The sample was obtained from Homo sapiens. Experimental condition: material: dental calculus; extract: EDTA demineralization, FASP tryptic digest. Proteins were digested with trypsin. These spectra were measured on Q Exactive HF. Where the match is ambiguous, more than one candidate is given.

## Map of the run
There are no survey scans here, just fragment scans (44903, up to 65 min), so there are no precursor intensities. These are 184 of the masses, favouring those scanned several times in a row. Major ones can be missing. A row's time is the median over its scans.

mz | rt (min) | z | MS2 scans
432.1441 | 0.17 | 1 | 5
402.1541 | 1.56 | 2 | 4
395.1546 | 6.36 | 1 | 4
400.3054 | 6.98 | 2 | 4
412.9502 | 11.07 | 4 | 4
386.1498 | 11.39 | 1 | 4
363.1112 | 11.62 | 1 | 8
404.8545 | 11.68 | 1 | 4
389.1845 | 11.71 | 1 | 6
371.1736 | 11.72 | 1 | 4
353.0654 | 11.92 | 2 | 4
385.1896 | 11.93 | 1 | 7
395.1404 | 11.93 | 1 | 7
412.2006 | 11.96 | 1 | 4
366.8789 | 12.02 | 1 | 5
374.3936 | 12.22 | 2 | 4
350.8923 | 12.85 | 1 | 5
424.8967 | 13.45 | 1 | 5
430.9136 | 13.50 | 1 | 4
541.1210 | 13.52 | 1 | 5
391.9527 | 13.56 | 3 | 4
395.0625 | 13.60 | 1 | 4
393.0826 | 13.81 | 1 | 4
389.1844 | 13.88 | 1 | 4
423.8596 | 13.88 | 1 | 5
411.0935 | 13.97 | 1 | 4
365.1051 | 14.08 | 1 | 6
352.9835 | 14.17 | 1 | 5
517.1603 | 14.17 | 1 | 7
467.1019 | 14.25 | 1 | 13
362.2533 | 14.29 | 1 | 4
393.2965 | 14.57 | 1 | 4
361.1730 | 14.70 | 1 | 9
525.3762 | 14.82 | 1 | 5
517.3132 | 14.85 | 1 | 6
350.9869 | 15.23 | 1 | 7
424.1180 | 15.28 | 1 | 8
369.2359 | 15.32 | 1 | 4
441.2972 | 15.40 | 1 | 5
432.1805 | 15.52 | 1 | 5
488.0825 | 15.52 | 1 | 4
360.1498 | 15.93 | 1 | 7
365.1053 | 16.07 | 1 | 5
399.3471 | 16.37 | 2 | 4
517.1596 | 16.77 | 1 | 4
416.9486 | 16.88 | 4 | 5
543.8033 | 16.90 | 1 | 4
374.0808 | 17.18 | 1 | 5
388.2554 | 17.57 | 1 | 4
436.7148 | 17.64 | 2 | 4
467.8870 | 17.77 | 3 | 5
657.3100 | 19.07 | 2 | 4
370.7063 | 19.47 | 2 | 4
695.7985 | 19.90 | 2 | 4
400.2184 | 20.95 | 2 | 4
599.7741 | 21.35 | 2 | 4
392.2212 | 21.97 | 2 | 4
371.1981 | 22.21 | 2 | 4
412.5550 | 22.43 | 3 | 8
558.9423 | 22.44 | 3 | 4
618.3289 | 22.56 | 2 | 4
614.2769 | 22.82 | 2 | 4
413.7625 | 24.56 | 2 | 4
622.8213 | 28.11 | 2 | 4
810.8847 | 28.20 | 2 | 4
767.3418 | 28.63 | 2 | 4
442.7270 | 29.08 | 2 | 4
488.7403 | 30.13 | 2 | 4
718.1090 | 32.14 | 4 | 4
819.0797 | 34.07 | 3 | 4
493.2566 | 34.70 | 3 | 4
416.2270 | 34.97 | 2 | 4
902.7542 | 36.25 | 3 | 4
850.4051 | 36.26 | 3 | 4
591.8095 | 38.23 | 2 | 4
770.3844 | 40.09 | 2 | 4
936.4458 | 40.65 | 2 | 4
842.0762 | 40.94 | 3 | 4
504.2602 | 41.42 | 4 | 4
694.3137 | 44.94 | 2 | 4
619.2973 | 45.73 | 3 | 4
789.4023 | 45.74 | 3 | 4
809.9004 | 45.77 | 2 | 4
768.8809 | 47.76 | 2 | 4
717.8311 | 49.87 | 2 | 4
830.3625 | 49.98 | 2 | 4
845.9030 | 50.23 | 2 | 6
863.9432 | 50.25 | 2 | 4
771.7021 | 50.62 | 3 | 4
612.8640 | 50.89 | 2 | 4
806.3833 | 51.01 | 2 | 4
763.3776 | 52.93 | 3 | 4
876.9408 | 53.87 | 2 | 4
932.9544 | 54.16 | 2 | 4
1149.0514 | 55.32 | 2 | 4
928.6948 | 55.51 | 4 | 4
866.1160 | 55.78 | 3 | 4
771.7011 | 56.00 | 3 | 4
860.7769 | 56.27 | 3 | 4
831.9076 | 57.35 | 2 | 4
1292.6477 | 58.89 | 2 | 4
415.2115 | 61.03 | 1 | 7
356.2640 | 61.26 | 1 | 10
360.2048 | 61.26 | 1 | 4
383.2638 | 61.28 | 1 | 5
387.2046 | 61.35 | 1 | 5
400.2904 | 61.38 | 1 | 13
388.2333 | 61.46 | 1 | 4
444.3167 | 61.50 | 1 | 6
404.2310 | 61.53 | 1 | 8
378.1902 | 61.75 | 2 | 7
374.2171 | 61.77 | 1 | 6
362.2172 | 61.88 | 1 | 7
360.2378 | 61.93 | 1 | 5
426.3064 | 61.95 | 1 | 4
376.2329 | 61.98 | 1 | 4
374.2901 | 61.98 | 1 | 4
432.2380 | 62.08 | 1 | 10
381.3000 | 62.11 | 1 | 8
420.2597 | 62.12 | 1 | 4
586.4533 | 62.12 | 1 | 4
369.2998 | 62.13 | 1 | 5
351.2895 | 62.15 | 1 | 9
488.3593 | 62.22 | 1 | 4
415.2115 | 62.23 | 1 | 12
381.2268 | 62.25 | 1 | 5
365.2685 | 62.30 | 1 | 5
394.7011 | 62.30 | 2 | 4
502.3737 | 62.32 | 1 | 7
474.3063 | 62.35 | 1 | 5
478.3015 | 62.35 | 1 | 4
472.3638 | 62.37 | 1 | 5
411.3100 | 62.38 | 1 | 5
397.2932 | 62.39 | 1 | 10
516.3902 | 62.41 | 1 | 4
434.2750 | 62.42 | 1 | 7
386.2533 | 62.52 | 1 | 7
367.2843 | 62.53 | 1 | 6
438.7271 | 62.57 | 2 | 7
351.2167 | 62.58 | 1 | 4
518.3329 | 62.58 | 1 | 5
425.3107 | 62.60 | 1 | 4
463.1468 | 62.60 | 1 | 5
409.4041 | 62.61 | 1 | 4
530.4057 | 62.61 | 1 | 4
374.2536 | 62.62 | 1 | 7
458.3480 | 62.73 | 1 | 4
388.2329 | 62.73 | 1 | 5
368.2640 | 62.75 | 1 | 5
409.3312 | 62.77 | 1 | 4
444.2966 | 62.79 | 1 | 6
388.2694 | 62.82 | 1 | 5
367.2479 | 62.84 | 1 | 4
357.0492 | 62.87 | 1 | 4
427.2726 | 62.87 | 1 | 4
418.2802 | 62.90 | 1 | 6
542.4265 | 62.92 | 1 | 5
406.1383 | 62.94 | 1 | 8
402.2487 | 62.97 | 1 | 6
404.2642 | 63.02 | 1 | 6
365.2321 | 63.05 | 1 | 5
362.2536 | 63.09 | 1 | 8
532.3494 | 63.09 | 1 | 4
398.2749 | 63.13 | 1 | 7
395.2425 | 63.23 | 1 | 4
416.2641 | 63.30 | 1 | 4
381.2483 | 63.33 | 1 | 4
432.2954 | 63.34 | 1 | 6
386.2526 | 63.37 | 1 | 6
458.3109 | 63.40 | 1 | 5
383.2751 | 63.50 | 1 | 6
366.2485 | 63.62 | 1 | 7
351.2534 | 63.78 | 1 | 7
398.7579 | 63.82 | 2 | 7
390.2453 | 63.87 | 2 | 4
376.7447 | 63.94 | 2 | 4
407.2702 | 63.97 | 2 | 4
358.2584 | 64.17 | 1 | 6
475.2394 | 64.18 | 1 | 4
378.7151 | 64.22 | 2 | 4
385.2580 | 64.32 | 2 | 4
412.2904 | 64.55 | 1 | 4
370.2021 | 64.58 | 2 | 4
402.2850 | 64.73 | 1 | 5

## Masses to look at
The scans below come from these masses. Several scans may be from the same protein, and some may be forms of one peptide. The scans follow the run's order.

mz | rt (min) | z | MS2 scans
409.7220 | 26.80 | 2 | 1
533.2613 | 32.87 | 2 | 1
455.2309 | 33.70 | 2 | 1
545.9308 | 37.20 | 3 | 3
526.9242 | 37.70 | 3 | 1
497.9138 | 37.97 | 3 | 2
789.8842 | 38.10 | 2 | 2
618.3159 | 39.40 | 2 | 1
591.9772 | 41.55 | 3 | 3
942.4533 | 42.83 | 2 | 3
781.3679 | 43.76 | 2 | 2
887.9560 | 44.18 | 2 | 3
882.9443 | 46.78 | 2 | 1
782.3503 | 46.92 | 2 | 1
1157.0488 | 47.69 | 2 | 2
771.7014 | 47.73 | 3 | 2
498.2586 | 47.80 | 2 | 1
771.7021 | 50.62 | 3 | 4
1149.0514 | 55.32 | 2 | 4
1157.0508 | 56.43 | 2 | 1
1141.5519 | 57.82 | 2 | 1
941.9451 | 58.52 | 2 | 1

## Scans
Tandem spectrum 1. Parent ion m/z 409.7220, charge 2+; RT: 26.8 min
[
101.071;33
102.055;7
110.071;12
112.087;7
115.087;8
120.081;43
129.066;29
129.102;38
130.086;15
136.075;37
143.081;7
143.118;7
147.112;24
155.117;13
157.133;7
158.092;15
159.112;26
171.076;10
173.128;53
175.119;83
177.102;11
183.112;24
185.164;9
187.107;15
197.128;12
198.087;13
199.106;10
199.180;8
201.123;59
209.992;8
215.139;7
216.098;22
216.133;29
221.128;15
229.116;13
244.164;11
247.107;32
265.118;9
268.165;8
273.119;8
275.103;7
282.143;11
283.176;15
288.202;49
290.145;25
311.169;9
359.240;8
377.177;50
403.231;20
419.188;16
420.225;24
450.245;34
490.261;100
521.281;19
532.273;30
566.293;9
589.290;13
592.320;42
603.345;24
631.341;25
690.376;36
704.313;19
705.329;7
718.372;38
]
Marked peaks:
* 101.071 = a2
* 112.087 = imm. R-NH3
* 129.066 = b2
* 158.092 = y1-NH3
* 175.119 = y1
* 198.087 = b3-H2O
* 216.098 = b3
* 273.119 = y2-NH3
* 290.145 = y2
* 311.169 = b4-H2O
* 377.177 = y3
* 490.261 = y4
* 603.345 = y5
* 690.376 = y6
Possible sequences:
1. GASLISDR: near certain, 99%

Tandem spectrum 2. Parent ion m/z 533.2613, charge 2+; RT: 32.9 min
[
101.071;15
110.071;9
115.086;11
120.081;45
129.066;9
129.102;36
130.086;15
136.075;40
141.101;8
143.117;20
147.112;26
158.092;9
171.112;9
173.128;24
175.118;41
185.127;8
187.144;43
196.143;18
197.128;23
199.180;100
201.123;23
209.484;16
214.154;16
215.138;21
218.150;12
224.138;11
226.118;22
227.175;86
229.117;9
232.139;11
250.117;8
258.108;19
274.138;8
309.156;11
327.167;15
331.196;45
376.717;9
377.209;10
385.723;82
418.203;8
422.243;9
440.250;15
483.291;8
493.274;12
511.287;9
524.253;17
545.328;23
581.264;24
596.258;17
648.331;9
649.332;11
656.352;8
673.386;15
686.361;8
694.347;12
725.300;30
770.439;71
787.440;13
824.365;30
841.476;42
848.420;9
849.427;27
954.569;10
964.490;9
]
Marked peaks:
* 101.071 = a1
* 120.081 = imm. F
* 158.092 = y1-NH3
* 175.118 = y1
* 214.154 = a2
* 224.138 = b2-H2O
* 524.253 = precursor-H2O++
* 596.258 = y4
* 725.300 = y5
* 824.365 = y6
Possible sequences:
1. QLVENFC[Carbamidomethyl]R: likely, 75%

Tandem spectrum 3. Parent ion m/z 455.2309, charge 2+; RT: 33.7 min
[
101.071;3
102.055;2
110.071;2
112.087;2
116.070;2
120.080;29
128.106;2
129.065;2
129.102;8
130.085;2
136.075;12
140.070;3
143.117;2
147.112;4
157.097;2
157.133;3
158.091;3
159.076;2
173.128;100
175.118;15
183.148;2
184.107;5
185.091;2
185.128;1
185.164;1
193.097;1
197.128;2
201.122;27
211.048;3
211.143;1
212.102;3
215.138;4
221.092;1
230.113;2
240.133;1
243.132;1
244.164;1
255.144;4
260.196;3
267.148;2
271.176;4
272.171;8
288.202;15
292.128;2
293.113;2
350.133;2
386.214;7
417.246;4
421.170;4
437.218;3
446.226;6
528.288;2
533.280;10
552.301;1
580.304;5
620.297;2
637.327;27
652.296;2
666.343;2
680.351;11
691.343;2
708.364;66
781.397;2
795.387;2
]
Marked peaks:
* 101.071 = a1
* 112.087 = imm. R-NH3
* 120.080 = imm. F
* 158.091 = y1-NH3
* 175.118 = y1
* 212.102 = b2-H2O
* 230.113 = b2
* 255.144 = y2-NH3
* 267.148 = y4++
* 272.171 = y2
* 386.214 = y3
* 446.226 = precursor-H2O++
* 533.280 = y4
* 680.351 = y5
* 781.397 = y6
Possible sequences:
1. QTFFNPR: near certain, 99%

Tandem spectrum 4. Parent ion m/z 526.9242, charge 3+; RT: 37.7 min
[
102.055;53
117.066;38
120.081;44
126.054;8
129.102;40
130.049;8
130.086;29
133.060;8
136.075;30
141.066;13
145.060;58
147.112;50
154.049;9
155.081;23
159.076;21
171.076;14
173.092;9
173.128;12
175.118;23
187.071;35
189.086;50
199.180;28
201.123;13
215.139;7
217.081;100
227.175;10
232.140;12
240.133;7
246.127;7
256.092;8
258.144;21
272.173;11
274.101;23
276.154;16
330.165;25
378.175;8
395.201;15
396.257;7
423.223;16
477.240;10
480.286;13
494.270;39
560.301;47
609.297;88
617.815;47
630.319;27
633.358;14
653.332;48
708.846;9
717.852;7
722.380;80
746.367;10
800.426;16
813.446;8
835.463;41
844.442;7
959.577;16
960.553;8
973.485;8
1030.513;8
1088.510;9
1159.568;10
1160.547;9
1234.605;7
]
Marked peaks:
* 102.055 = imm. E
* 117.066 = a2
* 120.081 = imm. F
* 129.102 = y1-H2O
* 130.086 = y1-NH3
* 145.060 = b2
* 147.112 = y1
* 159.076 = internal GE-CO
* 187.071 = internal GE
* 256.092 = b3-H2O
* 258.144 = y2-H2O
* 274.101 = b3
* 276.154 = y2
* 423.223 = y3
* 480.286 = y8++
* 560.301 = y9++
* 609.297 = y10-NH3++
* 617.815 = y10++
* 633.358 = y5
* 653.332 = y11++
* 708.846 = y12-H2O++
* 717.852 = y12++
* 746.367 = y13++
Possible sequences:
1. SGEADC[Carbamidomethyl]GLRPLFEK: near certain, 99%

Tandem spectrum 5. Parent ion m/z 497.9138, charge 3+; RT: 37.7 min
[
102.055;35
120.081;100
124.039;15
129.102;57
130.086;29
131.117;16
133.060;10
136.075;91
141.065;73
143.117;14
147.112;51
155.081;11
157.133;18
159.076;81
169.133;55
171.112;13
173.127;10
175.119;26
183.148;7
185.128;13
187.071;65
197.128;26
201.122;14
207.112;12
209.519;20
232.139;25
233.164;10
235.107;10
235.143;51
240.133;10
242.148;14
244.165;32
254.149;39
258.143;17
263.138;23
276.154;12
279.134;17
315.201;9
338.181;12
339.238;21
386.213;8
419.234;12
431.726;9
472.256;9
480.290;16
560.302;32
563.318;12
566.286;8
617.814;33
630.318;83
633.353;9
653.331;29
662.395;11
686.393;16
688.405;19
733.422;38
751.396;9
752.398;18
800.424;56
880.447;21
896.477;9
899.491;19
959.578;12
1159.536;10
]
Relative to scan 4, the neutral mass is about 87.03 Da lighter. Recurring here: that scan's y1, y2, y5, y8++, y9++, y10++ and y11++. Moved by the same mass: scan 4's b3 to 187.071 (b2 here).
Marked peaks:
* 102.055 = imm. E
* 120.081 = imm. F
* 129.102 = y1-H2O
* 130.086 = y1-NH3
* 147.112 = y1
* 159.076 = a2
* 187.071 = b2
* 258.143 = y2-H2O
* 276.154 = y2
* 480.290 = y8++
* 560.302 = y9++
* 617.814 = y10++
* 633.353 = y5
* 653.331 = y11++
Possible sequences:
1. GEADC[Carbamidomethyl]GLRPLFEK: near certain, 99%

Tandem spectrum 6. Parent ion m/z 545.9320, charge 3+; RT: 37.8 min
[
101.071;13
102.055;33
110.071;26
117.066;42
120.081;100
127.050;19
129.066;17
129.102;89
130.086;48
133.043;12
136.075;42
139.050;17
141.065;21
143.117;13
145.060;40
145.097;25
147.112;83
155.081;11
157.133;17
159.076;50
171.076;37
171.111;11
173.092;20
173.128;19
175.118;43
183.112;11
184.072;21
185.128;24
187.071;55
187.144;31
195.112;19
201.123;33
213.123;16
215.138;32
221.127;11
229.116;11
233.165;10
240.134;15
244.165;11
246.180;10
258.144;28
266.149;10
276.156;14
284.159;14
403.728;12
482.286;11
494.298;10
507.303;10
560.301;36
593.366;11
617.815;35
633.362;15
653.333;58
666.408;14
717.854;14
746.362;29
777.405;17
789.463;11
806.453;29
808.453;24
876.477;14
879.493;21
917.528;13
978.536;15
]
Relative to scan 4, this peptide measures about 57.02 Da heavier. Shared peaks include that scan's y1, y2, y5, y9++, y10++, y11++, y12++ and y13++.
Marked peaks:
* 102.055 = imm. E
* 117.066 = a2
* 120.081 = imm. F
* 127.050 = b2-H2O
* 129.102 = y1-H2O
* 130.086 = y1-NH3
* 133.043 = imm. C(cam)
* 145.060 = b2
* 147.112 = y1
* 184.072 = b3-H2O
* 258.144 = y2-H2O
* 276.156 = y2
* 560.301 = y9++
* 617.815 = y10++
* 633.362 = y5
* 653.333 = y11++
* 717.854 = y12++
* 746.362 = y13++
* 789.463 = y6
Possible sequences:
1. GSGEADC[Carbamidomethyl]GLRPLFEK: near certain, 99%

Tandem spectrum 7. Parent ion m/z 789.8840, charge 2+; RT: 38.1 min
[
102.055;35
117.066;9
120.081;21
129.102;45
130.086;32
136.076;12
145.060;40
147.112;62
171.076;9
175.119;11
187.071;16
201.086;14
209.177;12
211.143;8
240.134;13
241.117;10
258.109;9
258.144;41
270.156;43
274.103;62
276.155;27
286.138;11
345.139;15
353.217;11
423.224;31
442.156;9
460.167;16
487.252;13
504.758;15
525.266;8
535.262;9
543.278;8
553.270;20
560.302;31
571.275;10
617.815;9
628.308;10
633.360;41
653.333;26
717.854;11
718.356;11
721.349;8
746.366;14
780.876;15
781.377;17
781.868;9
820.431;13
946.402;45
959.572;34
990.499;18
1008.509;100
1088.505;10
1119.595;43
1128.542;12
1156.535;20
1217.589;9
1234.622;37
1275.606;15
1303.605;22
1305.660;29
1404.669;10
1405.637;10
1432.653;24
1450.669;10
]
Same neutral mass as scan 4, at another charge and at about the same time. Recurring here: that scan's y2, y3, y5, y9++, y10++, y11++, y12++ and y13++.
Marked peaks:
* 102.055 = imm. E
* 117.066 = a2
* 120.081 = imm. F
* 129.102 = y1-H2O
* 130.086 = y1-NH3
* 145.060 = b2
* 147.112 = y1
* 187.071 = internal GE
* 201.086 = internal EA
* 211.143 = internal PL
* 258.109 = internal GEA
* 258.144 = y2-H2O
* 274.103 = b3
* 276.155 = y2
* 345.139 = b4
* 423.224 = y3
* 442.156 = b5-H2O
* 460.167 = b5
* 487.252 = internal PLFE
* 560.302 = y9++
* 617.815 = y10++
* 633.360 = y5
* 653.333 = y11++
* 717.854 = y12++
* 718.356 = y12++ isotope
* 746.366 = y13++
* 780.876 = precursor-H2O++
* 781.377 = precursor-H2O++ isotope
* 946.402 = b9
* 959.572 = y8
* 1119.595 = y9
* 1128.542 = a11
* 1156.535 = b11
* 1217.589 = y10-NH3
* 1234.622 = y10
* 1275.606 = a12
* 1303.605 = b12
* 1305.660 = y11
* 1432.653 = b13
Possible sequences:
1. SGEADC[Carbamidomethyl]GLRPLFEK: near certain, 99%

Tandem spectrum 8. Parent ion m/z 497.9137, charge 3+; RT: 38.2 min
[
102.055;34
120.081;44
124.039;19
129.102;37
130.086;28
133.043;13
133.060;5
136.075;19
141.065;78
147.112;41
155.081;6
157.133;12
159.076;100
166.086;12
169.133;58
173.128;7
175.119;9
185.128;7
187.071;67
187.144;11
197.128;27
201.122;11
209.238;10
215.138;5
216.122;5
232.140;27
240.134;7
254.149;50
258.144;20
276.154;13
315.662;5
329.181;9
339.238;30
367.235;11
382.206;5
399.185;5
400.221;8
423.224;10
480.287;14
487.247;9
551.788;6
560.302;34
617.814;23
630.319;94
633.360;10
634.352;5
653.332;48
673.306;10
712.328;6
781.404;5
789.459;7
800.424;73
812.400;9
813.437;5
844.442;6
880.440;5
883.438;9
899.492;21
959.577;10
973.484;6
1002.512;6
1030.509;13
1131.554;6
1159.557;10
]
The same precursor as scan 5. Recurring here: that scan's b2, y1, y2, y5, y8++, y9++, y10++ and y11++.
Marked peaks:
* 102.055 = imm. E
* 120.081 = imm. F
* 129.102 = y1-H2O
* 130.086 = y1-NH3
* 133.043 = imm. C(cam)
* 147.112 = y1
* 159.076 = a2
* 187.071 = b2
* 258.144 = y2-H2O
* 276.154 = y2
* 423.224 = y3
* 480.287 = y8++
* 551.788 = y9-NH3++
* 560.302 = y9++
* 617.814 = y10++
* 633.360 = y5
* 653.332 = y11++
* 673.306 = b12++
* 789.459 = y6
Possible sequences:
1. GEADC[Carbamidomethyl]GLRPLFEK: near certain, 99%

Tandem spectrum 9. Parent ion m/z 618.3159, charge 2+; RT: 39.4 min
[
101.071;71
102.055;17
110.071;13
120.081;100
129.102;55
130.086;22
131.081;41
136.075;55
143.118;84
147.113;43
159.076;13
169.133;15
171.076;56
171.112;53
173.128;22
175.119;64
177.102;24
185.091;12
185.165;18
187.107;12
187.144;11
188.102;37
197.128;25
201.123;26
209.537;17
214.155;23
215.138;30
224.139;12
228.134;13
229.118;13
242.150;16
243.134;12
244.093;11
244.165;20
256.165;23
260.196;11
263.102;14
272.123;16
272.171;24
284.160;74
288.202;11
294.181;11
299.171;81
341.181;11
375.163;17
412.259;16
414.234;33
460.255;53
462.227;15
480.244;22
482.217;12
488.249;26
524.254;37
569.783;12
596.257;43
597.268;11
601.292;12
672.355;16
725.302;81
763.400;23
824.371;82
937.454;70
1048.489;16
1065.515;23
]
Marked peaks:
* 101.071 = imm. Q
* 102.055 = imm. E
* 120.081 = imm. F
* 143.118 = a2
* 171.112 = b2
* 175.119 = y1
* 299.171 = b3
* 412.259 = b4
* 482.217 = y3
* 524.254 = y8-H2O++
* 596.257 = y4
* 725.302 = y5
* 824.371 = y6
* 937.454 = y7
* 1048.489 = y8-NH3
* 1065.515 = y8
Possible sequences:
1. AVQLVENFC[Carbamidomethyl]R: near certain, 99%

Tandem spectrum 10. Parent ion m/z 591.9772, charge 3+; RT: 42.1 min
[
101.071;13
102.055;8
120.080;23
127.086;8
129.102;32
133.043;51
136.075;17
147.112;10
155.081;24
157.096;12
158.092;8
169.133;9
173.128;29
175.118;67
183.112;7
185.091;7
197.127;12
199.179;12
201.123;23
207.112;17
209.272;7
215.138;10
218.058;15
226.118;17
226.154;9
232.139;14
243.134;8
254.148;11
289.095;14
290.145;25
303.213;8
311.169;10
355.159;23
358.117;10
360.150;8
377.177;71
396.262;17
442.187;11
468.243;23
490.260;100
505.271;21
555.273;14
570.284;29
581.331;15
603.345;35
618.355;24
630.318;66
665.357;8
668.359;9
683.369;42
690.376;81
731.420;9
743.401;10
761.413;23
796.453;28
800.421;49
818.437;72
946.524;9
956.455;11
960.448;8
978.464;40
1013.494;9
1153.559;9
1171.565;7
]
Relative to scan 1, the neutral mass is about 955.48 Da heavier. The peaks in common include scan 1's y1, y2, y3, y4, y5 and y6. Moved by the same mass: that scan's b3 to 1171.565 (b11 here).
Marked peaks:
* 101.071 = imm. Q
* 102.055 = imm. E
* 133.043 = imm. C(cam)
* 157.096 = b3++
* 158.092 = y1-NH3
* 173.128 = internal SL-CO
* 175.118 = y1
* 183.112 = internal SL-H2O
* 185.091 = internal SP
* 201.123 = internal SL
* 215.138 = internal EL-CO
* 218.058 = internal C[Carbamidomethyl]G
* 226.118 = internal PQ
* 243.134 = internal EL
* 289.095 = internal C[Carbamidomethyl]GA
* 290.145 = y2
* 355.159 = internal PQE
* 360.150 = y3-NH3
* 377.177 = y3
* 468.243 = internal PQEL
* 490.260 = y4
* 570.284 = b5
* 581.331 = internal PQELL
* 603.345 = y5
* 665.357 = b6-H2O
* 683.369 = b6
* 690.376 = y6
* 743.401 = y7-H2O
* 761.413 = y7
* 796.453 = b7
* 818.437 = y8
* 960.448 = y9-H2O
* 978.464 = y9
* 1153.559 = b11-H2O
* 1171.565 = b11
Possible sequences:
1. KSPQELLC[Carbamidomethyl]GASLISDR: near certain, 99%

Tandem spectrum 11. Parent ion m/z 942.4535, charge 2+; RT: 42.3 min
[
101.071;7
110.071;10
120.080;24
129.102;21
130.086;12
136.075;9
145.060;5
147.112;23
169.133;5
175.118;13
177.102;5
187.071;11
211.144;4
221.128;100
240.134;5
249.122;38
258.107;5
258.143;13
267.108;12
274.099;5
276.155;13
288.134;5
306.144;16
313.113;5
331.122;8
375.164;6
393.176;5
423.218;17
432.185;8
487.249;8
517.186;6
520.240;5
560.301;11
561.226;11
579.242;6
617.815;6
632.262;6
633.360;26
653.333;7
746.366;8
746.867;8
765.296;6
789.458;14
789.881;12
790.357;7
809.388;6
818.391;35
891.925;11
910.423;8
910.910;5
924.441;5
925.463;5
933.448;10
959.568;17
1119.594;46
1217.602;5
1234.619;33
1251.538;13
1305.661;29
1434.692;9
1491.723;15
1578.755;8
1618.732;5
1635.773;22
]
Compared with scan 6, this peptide measures about 248.12 Da heavier. The peaks in common include that scan's y1, y2, y5, y6, y9++, y10++, y11++ and y13++. Shifted by that mass: scan 6's b2 to 393.176 (b4 here).
Marked peaks:
* 120.080 = imm. F
* 129.102 = y1-H2O
* 130.086 = y1-NH3
* 145.060 = internal GS
* 147.112 = y1
* 187.071 = internal GE
* 211.144 = internal PL
* 221.128 = a2
* 249.122 = b2
* 258.107 = internal GEA
* 258.143 = y2-H2O
* 276.155 = y2
* 288.134 = b3-H2O
* 306.144 = b3
* 331.122 = internal GSGE
* 375.164 = b4-H2O
* 393.176 = b4
* 423.218 = y3
* 432.185 = b5-H2O
* 560.301 = y9++
* 561.226 = b6-H2O
* 579.242 = b6
* 617.815 = y10++
* 632.262 = b7-H2O
* 633.360 = y5
* 653.333 = y11++
* 746.366 = y13++
* 746.867 = y13++ isotope
* 765.296 = b8
* 789.458 = y6
* 789.881 = y14++
* 809.388 = y15-H2O++
* 818.391 = y15++
* 891.925 = y16++
* 933.448 = precursor-H2O++
* 959.568 = y8
* 1119.594 = y9
* 1217.602 = y10-NH3
* 1234.619 = y10
* 1251.538 = b12
* 1305.661 = y11
* 1434.692 = y12
* 1491.723 = y13
* 1578.755 = y14
* 1635.773 = y15
Possible sequences:
1. TFGSGEADC[Carbamidomethyl]GLRPLFEK: near certain, 99%

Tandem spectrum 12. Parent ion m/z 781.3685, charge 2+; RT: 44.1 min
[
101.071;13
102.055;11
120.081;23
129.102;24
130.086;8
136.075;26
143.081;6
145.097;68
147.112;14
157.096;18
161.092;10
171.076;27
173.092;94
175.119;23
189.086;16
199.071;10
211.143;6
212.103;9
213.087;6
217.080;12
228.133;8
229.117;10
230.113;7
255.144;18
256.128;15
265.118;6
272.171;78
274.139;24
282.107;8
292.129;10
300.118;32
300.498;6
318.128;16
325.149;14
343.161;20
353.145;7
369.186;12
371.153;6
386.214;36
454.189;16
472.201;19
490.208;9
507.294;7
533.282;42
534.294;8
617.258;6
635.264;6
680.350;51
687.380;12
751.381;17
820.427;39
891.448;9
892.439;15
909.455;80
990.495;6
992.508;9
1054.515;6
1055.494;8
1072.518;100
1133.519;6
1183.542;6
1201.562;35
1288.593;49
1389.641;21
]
Against scan 3, the neutral mass is about 652.28 Da heavier. Recurring here: that scan's y1, y2, y3, y4 and y5.
Marked peaks:
* 101.071 = imm. Q
* 102.055 = imm. E
* 120.081 = imm. F
* 136.075 = imm. Y
* 145.097 = a2
* 161.092 = internal TS-CO
* 171.076 = internal TS-H2O
* 173.092 = b2
* 175.119 = y1
* 189.086 = internal TS
* 199.071 = internal SE-H2O
* 212.103 = internal NP
* 217.080 = internal SE
* 230.113 = internal QT
* 255.144 = y2-NH3
* 256.128 = b3-H2O
* 272.171 = y2
* 274.139 = b3
* 292.129 = internal YQ
* 300.118 = internal TSE-H2O
* 318.128 = internal TSE
* 343.161 = b4-H2O
* 369.186 = y3-NH3
* 386.214 = y3
* 472.201 = b5-H2O
* 490.208 = b5
* 533.282 = y4
* 635.264 = b6-H2O
* 680.350 = y5
* 891.448 = y7-H2O
* 909.455 = y7
* 1054.515 = y8-H2O
* 1055.494 = y8-NH3
* 1072.518 = y8
* 1183.542 = y9-H2O
* 1201.562 = y9
* 1288.593 = y10
* 1389.641 = y11
Possible sequences:
1. TATSEYQTFFNPR: near certain, 99%

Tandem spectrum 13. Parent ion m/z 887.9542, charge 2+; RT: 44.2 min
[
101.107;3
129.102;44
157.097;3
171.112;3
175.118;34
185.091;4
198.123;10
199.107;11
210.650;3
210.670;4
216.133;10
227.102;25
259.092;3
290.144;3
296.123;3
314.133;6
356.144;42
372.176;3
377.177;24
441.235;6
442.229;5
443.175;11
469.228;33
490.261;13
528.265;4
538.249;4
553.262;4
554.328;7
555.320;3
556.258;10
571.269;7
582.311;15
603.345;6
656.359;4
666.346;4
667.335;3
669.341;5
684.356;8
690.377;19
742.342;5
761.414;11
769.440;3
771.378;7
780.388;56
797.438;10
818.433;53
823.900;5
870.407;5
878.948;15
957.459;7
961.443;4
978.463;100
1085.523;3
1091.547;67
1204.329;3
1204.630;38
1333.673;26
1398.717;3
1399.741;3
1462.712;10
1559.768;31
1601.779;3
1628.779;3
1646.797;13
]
Relative to scan 10, the neutral mass is about 0.98 Da heavier. The peaks in common include scan 10's y2, y3, y4, y5, y6, y7, y8 and y9. Moved by the same mass: scan 10's b5 to 571.269, b6 to 684.356, b7 to 797.438.
Marked peaks:
* 101.107 = a1
* 157.097 = internal SP-CO
* 175.118 = y1
* 185.091 = internal SP
* 198.123 = b2-H2O
* 199.107 = b2-NH3
* 216.133 = b2
* 227.102 = internal PQ[Deamidated]
* 259.092 = internal Q[Deamidated]E
* 290.144 = y2
* 296.123 = internal SPQ[Deamidated]-H2O
* 314.133 = internal SPQ[Deamidated]
* 356.144 = internal PQ[Deamidated]E
* 372.176 = internal Q[Deamidated]EL
* 377.177 = y3
* 442.229 = b4
* 443.175 = internal SPQ[Deamidated]E
* 469.228 = internal PQ[Deamidated]EL
* 490.261 = y4
* 553.262 = b5-H2O
* 571.269 = b5
* 582.311 = internal PQ[Deamidated]ELL
* 603.345 = y5
* 656.359 = a6
* 666.346 = b6-H2O
* 667.335 = y12++
* 684.356 = b6
* 690.377 = y6
* 742.342 = internal PQ[Deamidated]ELLC[Carbamidomethyl]
* 761.414 = y7
* 769.440 = a7
* 771.378 = y14-H2O++
* 780.388 = y14++
* 797.438 = b7
* 818.433 = y8
* 823.900 = y15++
* 878.948 = precursor-H2O++
* 957.459 = b8
* 961.443 = y9-NH3
* 978.463 = y9
* 1085.523 = b10
* 1091.547 = y10
* 1204.630 = y11
* 1333.673 = y12
* 1398.717 = b13
* 1462.712 = y13
* 1559.768 = y14
* 1628.779 = y15-H2O
* 1646.797 = y15
Possible sequences:
1. KSPQ[Deamidated]ELLC[Carbamidomethyl]GASLISDR: near certain, 99%

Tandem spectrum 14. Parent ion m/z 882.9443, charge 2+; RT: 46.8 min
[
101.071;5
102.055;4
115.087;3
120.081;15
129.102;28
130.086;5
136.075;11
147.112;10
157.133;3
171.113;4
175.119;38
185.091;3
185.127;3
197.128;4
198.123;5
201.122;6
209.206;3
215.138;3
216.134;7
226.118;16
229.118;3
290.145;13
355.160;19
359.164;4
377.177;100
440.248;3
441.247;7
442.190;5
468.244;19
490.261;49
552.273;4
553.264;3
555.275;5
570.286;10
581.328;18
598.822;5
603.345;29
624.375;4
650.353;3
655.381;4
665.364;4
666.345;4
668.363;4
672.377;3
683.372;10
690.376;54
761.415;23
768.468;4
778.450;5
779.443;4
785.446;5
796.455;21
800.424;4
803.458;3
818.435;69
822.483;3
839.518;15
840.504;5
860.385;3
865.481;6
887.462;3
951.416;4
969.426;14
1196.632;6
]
Compared with scan 10, this peptide measures about 9.04 Da lighter. Shared peaks include that scan's y1, y2, y3, y4, y5, y6, y7 and y8. Moved by the same mass: scan 10's y9 to 969.426.
Marked peaks:
* 101.071 = imm. Q
* 102.055 = imm. E
* 175.119 = y1
* 185.091 = internal SP
* 198.123 = b2-H2O
* 201.122 = internal SL
* 216.134 = b2
* 226.118 = internal PQ
* 290.145 = y2
* 355.160 = internal PQE
* 359.164 = y3-H2O
* 377.177 = y3
* 441.247 = b4
* 442.190 = internal SPQE
* 468.244 = internal PQEL
* 490.261 = y4
* 552.273 = b5-H2O
* 553.264 = b5-NH3
* 570.286 = b5
* 581.328 = internal PQELL
* 603.345 = y5
* 665.364 = b6-H2O
* 666.345 = b6-NH3
* 683.372 = b6
* 690.376 = y6
* 761.415 = y7
* 778.450 = b7-H2O
* 796.455 = b7
* 800.424 = y8-H2O
* 818.435 = y8
* 951.416 = y9-H2O
* 969.426 = y9
Possible sequences:
1. KSPQELLC[Trioxidation]GASLISDR: very likely, 90%

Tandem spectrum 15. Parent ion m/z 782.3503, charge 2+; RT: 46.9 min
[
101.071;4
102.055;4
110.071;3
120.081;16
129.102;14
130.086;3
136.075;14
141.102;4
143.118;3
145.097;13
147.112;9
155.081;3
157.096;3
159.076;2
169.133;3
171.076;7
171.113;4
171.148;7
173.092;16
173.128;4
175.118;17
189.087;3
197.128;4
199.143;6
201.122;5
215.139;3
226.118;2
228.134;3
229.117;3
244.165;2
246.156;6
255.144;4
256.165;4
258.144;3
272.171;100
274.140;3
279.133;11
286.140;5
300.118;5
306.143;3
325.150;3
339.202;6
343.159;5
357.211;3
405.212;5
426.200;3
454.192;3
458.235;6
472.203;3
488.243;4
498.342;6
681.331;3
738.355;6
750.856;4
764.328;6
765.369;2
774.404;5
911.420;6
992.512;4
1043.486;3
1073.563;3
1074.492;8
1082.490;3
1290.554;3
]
Relative to scan 12, the neutral mass is about 1.96 Da heavier. The peaks in common include that scan's b2, b3, y1 and y2. Shifted by that mass: scan 12's y7 to 911.420, y8 to 1074.492, y10 to 1290.554.
Marked peaks:
* 102.055 = imm. E
* 120.081 = imm. F
* 136.075 = imm. Y
* 145.097 = a2
* 155.081 = b2-H2O
* 171.076 = internal TS-H2O
* 173.092 = b2
* 175.118 = y1
* 189.087 = internal TS
* 255.144 = y2-NH3
* 272.171 = y2
* 274.140 = b3
* 343.159 = b4-H2O
* 472.203 = b5-H2O
* 681.331 = y5
* 765.369 = y6-NH3
* 911.420 = y7
* 1074.492 = y8
* 1290.554 = y10
Possible sequences:
1. TATSEYQ[Deamidated]TFFN[Deamidated]PR: near certain, 98%

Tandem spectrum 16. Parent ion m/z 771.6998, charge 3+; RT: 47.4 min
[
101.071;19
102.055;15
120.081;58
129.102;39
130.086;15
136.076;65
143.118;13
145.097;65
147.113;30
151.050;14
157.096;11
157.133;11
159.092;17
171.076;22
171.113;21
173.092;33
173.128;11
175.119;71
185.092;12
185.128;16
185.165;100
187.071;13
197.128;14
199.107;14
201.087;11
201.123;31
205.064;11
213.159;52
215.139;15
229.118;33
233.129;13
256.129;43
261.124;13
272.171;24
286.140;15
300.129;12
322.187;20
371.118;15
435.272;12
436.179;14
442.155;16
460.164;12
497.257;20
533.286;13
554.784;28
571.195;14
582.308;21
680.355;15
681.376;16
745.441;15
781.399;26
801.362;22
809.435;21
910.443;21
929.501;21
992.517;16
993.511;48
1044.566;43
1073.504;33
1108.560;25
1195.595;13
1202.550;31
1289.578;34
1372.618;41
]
Marked peaks:
* 101.071 = imm. Q
* 102.055 = imm. E
* 120.081 = imm. F
* 159.092 = imm. W
* 175.119 = y1
* 185.165 = a2
* 213.159 = b2
* 286.140 = internal VEG
* 322.187 = y2
* 435.272 = y3
* 554.784 = y8++
* 801.362 = b8
* 1108.560 = y8
* 1195.595 = y9
Possible sequences:
1. IVEGSDAEIGM[Oxidation]SPWQVM[Dioxidation]LFR: long shot, 20%
2. IVEGSDAEIGM[Oxidation]SPW[Dioxidation]QVMLFR: long shot, 20%
The fragments leave the site open.

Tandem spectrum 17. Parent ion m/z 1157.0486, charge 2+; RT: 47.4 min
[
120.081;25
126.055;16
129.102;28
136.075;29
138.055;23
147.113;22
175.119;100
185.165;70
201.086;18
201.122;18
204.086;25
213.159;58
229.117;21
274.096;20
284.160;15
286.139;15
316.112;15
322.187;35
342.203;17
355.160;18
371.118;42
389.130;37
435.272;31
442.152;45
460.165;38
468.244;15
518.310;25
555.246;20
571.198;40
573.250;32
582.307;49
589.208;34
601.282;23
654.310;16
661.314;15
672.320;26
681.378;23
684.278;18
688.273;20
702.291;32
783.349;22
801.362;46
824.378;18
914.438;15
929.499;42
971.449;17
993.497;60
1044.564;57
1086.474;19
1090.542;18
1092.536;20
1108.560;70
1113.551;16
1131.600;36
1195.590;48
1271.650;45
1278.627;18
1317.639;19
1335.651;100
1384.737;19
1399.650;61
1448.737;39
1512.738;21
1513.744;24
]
Marked peaks:
* 120.081 = imm. F
* 175.119 = y1
* 185.165 = a2
* 213.159 = b2
* 286.139 = internal VEG
* 316.112 = internal DAE
* 322.187 = y2
* 342.203 = b3
* 389.130 = internal EGSD
* 435.272 = y3
* 468.244 = b5-H2O
* 601.282 = b6
* 654.310 = b7-H2O
* 672.320 = b7
* 783.349 = b8-H2O
* 801.362 = b8
* 914.438 = b9
* 1108.560 = y8
* 1195.590 = y9
* 1278.627 = y10-CH4SO
* 1335.651 = y11-CH4SO
* 1399.650 = y11
* 1448.737 = y12-CH4SO
* 1512.738 = y12
* 1513.744 = y12 isotope
Possible sequences:
1. IVEGSDAEIGM[Oxidation]SPWQVM[Dioxidation]LFR: toss-up, 45%
2. IVEGSDAEIGM[Oxidation]SPW[Dioxidation]QVMLFR: toss-up, 40%
The fragments leave the site open.

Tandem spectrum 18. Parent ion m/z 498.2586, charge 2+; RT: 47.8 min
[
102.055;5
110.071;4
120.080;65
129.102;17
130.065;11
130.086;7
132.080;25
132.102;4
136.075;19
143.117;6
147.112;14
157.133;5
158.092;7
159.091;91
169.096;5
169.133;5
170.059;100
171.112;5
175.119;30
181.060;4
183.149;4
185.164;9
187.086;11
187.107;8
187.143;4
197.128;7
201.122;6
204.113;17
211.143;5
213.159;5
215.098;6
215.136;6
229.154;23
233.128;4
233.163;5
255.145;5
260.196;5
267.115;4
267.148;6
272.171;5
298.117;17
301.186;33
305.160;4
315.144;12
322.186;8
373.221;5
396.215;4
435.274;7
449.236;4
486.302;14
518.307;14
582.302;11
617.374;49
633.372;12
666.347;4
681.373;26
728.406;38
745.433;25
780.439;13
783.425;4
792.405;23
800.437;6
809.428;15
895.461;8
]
Marked peaks:
* 120.080 = imm. F
* 158.092 = y1-NH3
* 159.091 = imm. W
* 175.119 = y1
* 298.117 = b2-NH3
* 305.160 = y2-NH3
* 315.144 = b2
* 322.186 = y2
* 435.274 = y3
* 518.307 = y4-CH4SO
* 582.302 = y4
* 617.374 = y5-CH4SO
* 681.373 = y5
* 745.433 = y6-CH4SO
* 792.405 = y6-NH3
* 809.428 = y6
Possible sequences:
1. WQVM[Oxidation]LFR: near certain, 99%

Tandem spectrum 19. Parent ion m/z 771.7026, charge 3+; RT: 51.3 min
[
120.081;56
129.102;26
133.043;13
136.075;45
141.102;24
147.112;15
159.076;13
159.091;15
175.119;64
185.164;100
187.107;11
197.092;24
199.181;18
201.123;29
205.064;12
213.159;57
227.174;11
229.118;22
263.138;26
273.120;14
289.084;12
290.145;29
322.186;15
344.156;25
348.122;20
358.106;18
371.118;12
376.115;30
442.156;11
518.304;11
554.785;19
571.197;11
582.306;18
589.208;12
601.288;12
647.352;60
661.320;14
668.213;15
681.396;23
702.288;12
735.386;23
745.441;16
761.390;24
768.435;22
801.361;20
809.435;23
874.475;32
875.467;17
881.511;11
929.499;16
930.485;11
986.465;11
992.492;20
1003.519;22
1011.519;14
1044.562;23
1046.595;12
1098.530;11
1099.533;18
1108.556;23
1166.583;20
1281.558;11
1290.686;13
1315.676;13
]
Marked peaks:
* 120.081 = imm. F
* 159.091 = imm. W
* 175.119 = y1
* 185.164 = a2
* 213.159 = b2
* 322.186 = y2
* 554.785 = y8++
* 601.288 = b6
* 801.361 = b8
* 986.465 = y17++
* 1011.519 = y7
* 1108.556 = y8
Possible sequences:
1. IVEGSDAEIGM[Oxidation]SPWQVM[Dioxidation]LFR: long shot, 15%
2. IVEGSDAEIGM[Oxidation]SPW[Dioxidation]QVMLFR: long shot, 15%
3. IVEGSDAEIGMSPW[Dioxidation]QVM[Oxidation]LFR: long shot, 10%
The fragments leave the site open.

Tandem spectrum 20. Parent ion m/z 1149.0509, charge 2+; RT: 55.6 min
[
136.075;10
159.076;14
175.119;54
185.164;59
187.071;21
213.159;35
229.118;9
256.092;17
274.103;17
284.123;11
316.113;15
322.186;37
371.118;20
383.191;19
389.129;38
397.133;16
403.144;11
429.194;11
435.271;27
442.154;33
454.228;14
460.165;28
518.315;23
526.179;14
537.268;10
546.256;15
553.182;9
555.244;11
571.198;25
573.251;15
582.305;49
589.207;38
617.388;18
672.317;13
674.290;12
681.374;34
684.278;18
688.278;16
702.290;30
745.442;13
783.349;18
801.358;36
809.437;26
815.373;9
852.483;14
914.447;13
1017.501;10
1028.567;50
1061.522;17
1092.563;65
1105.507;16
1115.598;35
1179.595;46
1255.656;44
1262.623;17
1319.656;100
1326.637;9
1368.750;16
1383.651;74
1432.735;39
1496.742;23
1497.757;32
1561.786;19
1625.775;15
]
Against scan 18, the neutral mass is about 1301.58 Da heavier. The peaks in common include that scan's y1, y2, y3, y4, y5 and y6.
Marked peaks:
* 175.119 = y1
* 185.164 = a2
* 213.159 = b2
* 256.092 = internal EGS-H2O
* 274.103 = internal EGS
* 316.113 = internal DAE
* 322.186 = y2
* 389.129 = internal EGSD
* 403.144 = internal SDAE
* 429.194 = internal DAEI
* 435.271 = y3
* 582.305 = y4
* 672.317 = b7
* 681.374 = y5
* 783.349 = b8-H2O
* 801.358 = b8
* 809.437 = y6
* 914.447 = b9
* 1028.567 = y8-CH4SO
* 1092.563 = y8
* 1115.598 = y9-CH4SO
* 1179.595 = y9
* 1319.656 = y11-CH4SO
* 1326.637 = y10
* 1383.651 = y11
* 1432.735 = y12-CH4SO
* 1496.742 = y12
* 1497.757 = y12 isotope
* 1561.786 = y13-CH4SO
* 1625.775 = y13
Possible sequences:
1. IVEGSDAEIGM[Oxidation]SPWQVM[Oxidation]LFR: near certain, 99%

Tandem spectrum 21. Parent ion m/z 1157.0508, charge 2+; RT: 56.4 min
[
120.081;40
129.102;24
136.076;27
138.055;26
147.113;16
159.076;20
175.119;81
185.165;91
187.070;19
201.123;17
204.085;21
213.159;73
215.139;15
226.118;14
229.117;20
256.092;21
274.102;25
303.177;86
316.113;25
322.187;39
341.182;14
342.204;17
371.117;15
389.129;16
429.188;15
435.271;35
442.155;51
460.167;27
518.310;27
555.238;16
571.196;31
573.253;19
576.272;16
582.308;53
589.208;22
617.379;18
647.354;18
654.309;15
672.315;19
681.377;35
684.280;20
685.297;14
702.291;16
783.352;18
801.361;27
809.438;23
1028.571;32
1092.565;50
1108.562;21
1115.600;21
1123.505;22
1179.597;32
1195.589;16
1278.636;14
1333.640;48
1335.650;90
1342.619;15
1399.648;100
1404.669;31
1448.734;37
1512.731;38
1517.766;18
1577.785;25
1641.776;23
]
Compared with scan 20, the neutral mass is about 16.00 Da heavier. The peaks in common include scan 20's y1, y2, y3, y4, y5, y6, y8 and y9. Moved by the same mass: that scan's y10 to 1342.619, y11 to 1399.648, y12 to 1512.731, y13 to 1641.776.
Marked peaks:
* 120.081 = imm. F
* 159.076 = internal EG-CO
* 175.119 = y1
* 185.165 = a2
* 187.070 = internal EG
* 201.123 = internal VE-CO
* 213.159 = b2
* 229.117 = internal VE
* 256.092 = internal EGS-H2O
* 274.102 = internal EGS
* 316.113 = internal DAE
* 322.187 = y2
* 342.204 = b3
* 389.129 = internal EGSD
* 435.271 = y3
* 518.310 = y4-CH4SO
* 582.308 = y4
* 617.379 = y5-CH4SO
* 654.309 = b7-H2O
* 672.315 = b7
* 681.377 = y5
* 783.352 = b8-H2O
* 801.361 = b8
* 809.438 = y6
* 1028.571 = y8-CH4SO
* 1092.565 = y8
* 1115.600 = y9-CH4SO
* 1179.597 = y9
* 1278.636 = y10-CH4SO
* 1335.650 = y11-CH4SO
* 1342.619 = y10
* 1399.648 = y11
* 1448.734 = y12-CH4SO
* 1512.731 = y12
* 1577.785 = y13-CH4SO
* 1641.776 = y13
Possible sequences:
1. IVEGSDAEIGM[Dioxidation]SPWQVM[Oxidation]LFR: very likely, 90%

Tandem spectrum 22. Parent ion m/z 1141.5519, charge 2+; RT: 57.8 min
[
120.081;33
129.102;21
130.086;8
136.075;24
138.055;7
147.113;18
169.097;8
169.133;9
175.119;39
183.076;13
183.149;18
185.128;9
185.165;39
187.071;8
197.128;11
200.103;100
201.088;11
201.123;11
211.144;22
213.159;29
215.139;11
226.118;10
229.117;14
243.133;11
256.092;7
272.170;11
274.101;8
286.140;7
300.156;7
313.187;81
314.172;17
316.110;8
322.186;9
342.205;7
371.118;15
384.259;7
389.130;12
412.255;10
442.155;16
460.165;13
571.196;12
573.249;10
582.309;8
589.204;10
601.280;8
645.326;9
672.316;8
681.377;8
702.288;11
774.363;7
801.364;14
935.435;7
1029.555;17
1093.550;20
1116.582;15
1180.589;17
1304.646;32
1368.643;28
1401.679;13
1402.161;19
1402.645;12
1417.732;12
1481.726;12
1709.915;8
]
Compared with scan 20, the neutral mass is about 15.00 Da lighter. Recurring here: that scan's b2, b7, b8, y1, y2, y4 and y5. Shifted by that mass: that scan's y11 to 1368.643, y12 to 1481.726.
Marked peaks:
* 120.081 = imm. F
* 175.119 = y1
* 185.165 = a2
* 213.159 = b2
* 256.092 = internal EGS-H2O
* 274.101 = internal EGS
* 286.140 = internal VEG
* 300.156 = internal EIG
* 314.172 = internal AEI
* 322.186 = y2
* 342.205 = b3
* 389.130 = internal EGSD
* 582.309 = y4
* 601.280 = b6
* 672.316 = b7
* 681.377 = y5
* 801.364 = b8
* 1029.555 = y8-CH4SO
* 1093.550 = y8
* 1116.582 = y9-CH4SO
* 1180.589 = y9
* 1304.646 = y11-CH4SO
* 1368.643 = y11
* 1417.732 = y12-CH4SO
* 1481.726 = y12
Possible sequences:
1. IVEGSDAEIGMSPWQ[Deamidated]VM[Oxidation]LFR: very likely, 95%

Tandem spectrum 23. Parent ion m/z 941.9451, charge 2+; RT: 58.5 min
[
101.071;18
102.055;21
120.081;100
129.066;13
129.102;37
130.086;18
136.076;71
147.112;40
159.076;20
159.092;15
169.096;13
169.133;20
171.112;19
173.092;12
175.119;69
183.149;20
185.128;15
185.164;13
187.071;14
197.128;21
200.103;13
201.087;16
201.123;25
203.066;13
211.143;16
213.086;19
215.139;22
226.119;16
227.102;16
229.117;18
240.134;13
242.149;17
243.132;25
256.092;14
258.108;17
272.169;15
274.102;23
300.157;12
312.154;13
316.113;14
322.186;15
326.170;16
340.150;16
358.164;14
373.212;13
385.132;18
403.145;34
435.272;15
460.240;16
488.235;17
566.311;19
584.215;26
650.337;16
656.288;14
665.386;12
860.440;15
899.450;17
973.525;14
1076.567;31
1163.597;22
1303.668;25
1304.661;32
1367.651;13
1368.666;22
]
Against scan 20, the neutral mass is about 414.21 Da lighter. Shared peaks include that scan's y1, y2 and y3.
Marked peaks:
* 101.071 = imm. Q
* 102.055 = imm. E
* 120.081 = imm. F
* 159.092 = imm. W
* 175.119 = y1
* 203.066 = b2
* 256.092 = b3-H2O
* 274.102 = b3
* 300.157 = internal EIG
* 316.113 = internal DAE
* 322.186 = y2
* 385.132 = b4-H2O
* 403.145 = b4
* 435.272 = y3
* 566.311 = y4
* 656.288 = b7-CH4SO
* 665.386 = y5
* 1076.567 = y8
* 1163.597 = y9
* 1367.651 = y11
* 1368.666 = y11 isotope
Possible sequences:
1. SDAEIGM[Oxidation]SPWQVMLFR: near certain, 99%

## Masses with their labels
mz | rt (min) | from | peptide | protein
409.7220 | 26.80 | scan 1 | GASLISDR | F2
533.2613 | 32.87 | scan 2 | QLVENFC[Carbamidomethyl]R (uncertain) | F2, if the peptide is right
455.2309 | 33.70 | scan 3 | QTFFNPR | F2
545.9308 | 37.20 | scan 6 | GSGEADC[Carbamidomethyl]GLRPLFEK | F2
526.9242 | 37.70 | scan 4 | SGEADC[Carbamidomethyl]GLRPLFEK | F2
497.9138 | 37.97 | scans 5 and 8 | GEADC[Carbamidomethyl]GLRPLFEK | F2
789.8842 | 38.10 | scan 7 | SGEADC[Carbamidomethyl]GLRPLFEK | F2
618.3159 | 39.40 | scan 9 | AVQLVENFC[Carbamidomethyl]R | F2
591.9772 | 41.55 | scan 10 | KSPQELLC[Carbamidomethyl]GASLISDR | F2
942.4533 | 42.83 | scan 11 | TFGSGEADC[Carbamidomethyl]GLRPLFEK | F2
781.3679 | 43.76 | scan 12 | TATSEYQTFFNPR | F2
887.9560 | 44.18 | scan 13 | KSPQ[Deamidated]ELLC[Carbamidomethyl]GASLISDR | F2
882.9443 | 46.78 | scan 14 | KSPQELLC[Trioxidation]GASLISDR | F2
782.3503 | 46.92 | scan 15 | TATSEYQ[Deamidated]TFFN[Deamidated]PR | F2
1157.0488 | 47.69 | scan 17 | IVEGSDAEIGM[Oxidation]SPWQVM[Dioxidation]LFR (site uncertain) | F2
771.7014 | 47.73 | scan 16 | IVEGSDAEIGM[Oxidation]SPWQVM[Dioxidation]LFR (only a guess) | F2, if the peptide is right
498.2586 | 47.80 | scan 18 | WQVM[Oxidation]LFR | F2
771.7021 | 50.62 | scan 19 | IVEGSDAEIGM[Oxidation]SPWQVM[Dioxidation]LFR (only a guess) | F2, if the peptide is right
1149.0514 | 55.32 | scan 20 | IVEGSDAEIGM[Oxidation]SPWQVM[Oxidation]LFR | F2
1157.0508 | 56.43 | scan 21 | IVEGSDAEIGM[Dioxidation]SPWQVM[Oxidation]LFR | F2
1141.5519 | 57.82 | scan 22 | IVEGSDAEIGMSPWQ[Deamidated]VM[Oxidation]LFR | F2
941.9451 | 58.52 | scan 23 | SDAEIGM[Oxidation]SPWQVMLFR | F2

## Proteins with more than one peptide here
- Scans 1, 3, 4, 5, 6, 7, 8, 9, 10, 11, 12, 13, 14, 15, 17, 18, 20, 21, 22 and 23: 12 peptides of Prothrombin (F2, P00734). These scans cover residues 254-263, 315-344 and 364-399 of its 622 residues. Scans 2, 16 and 19 may belong here too.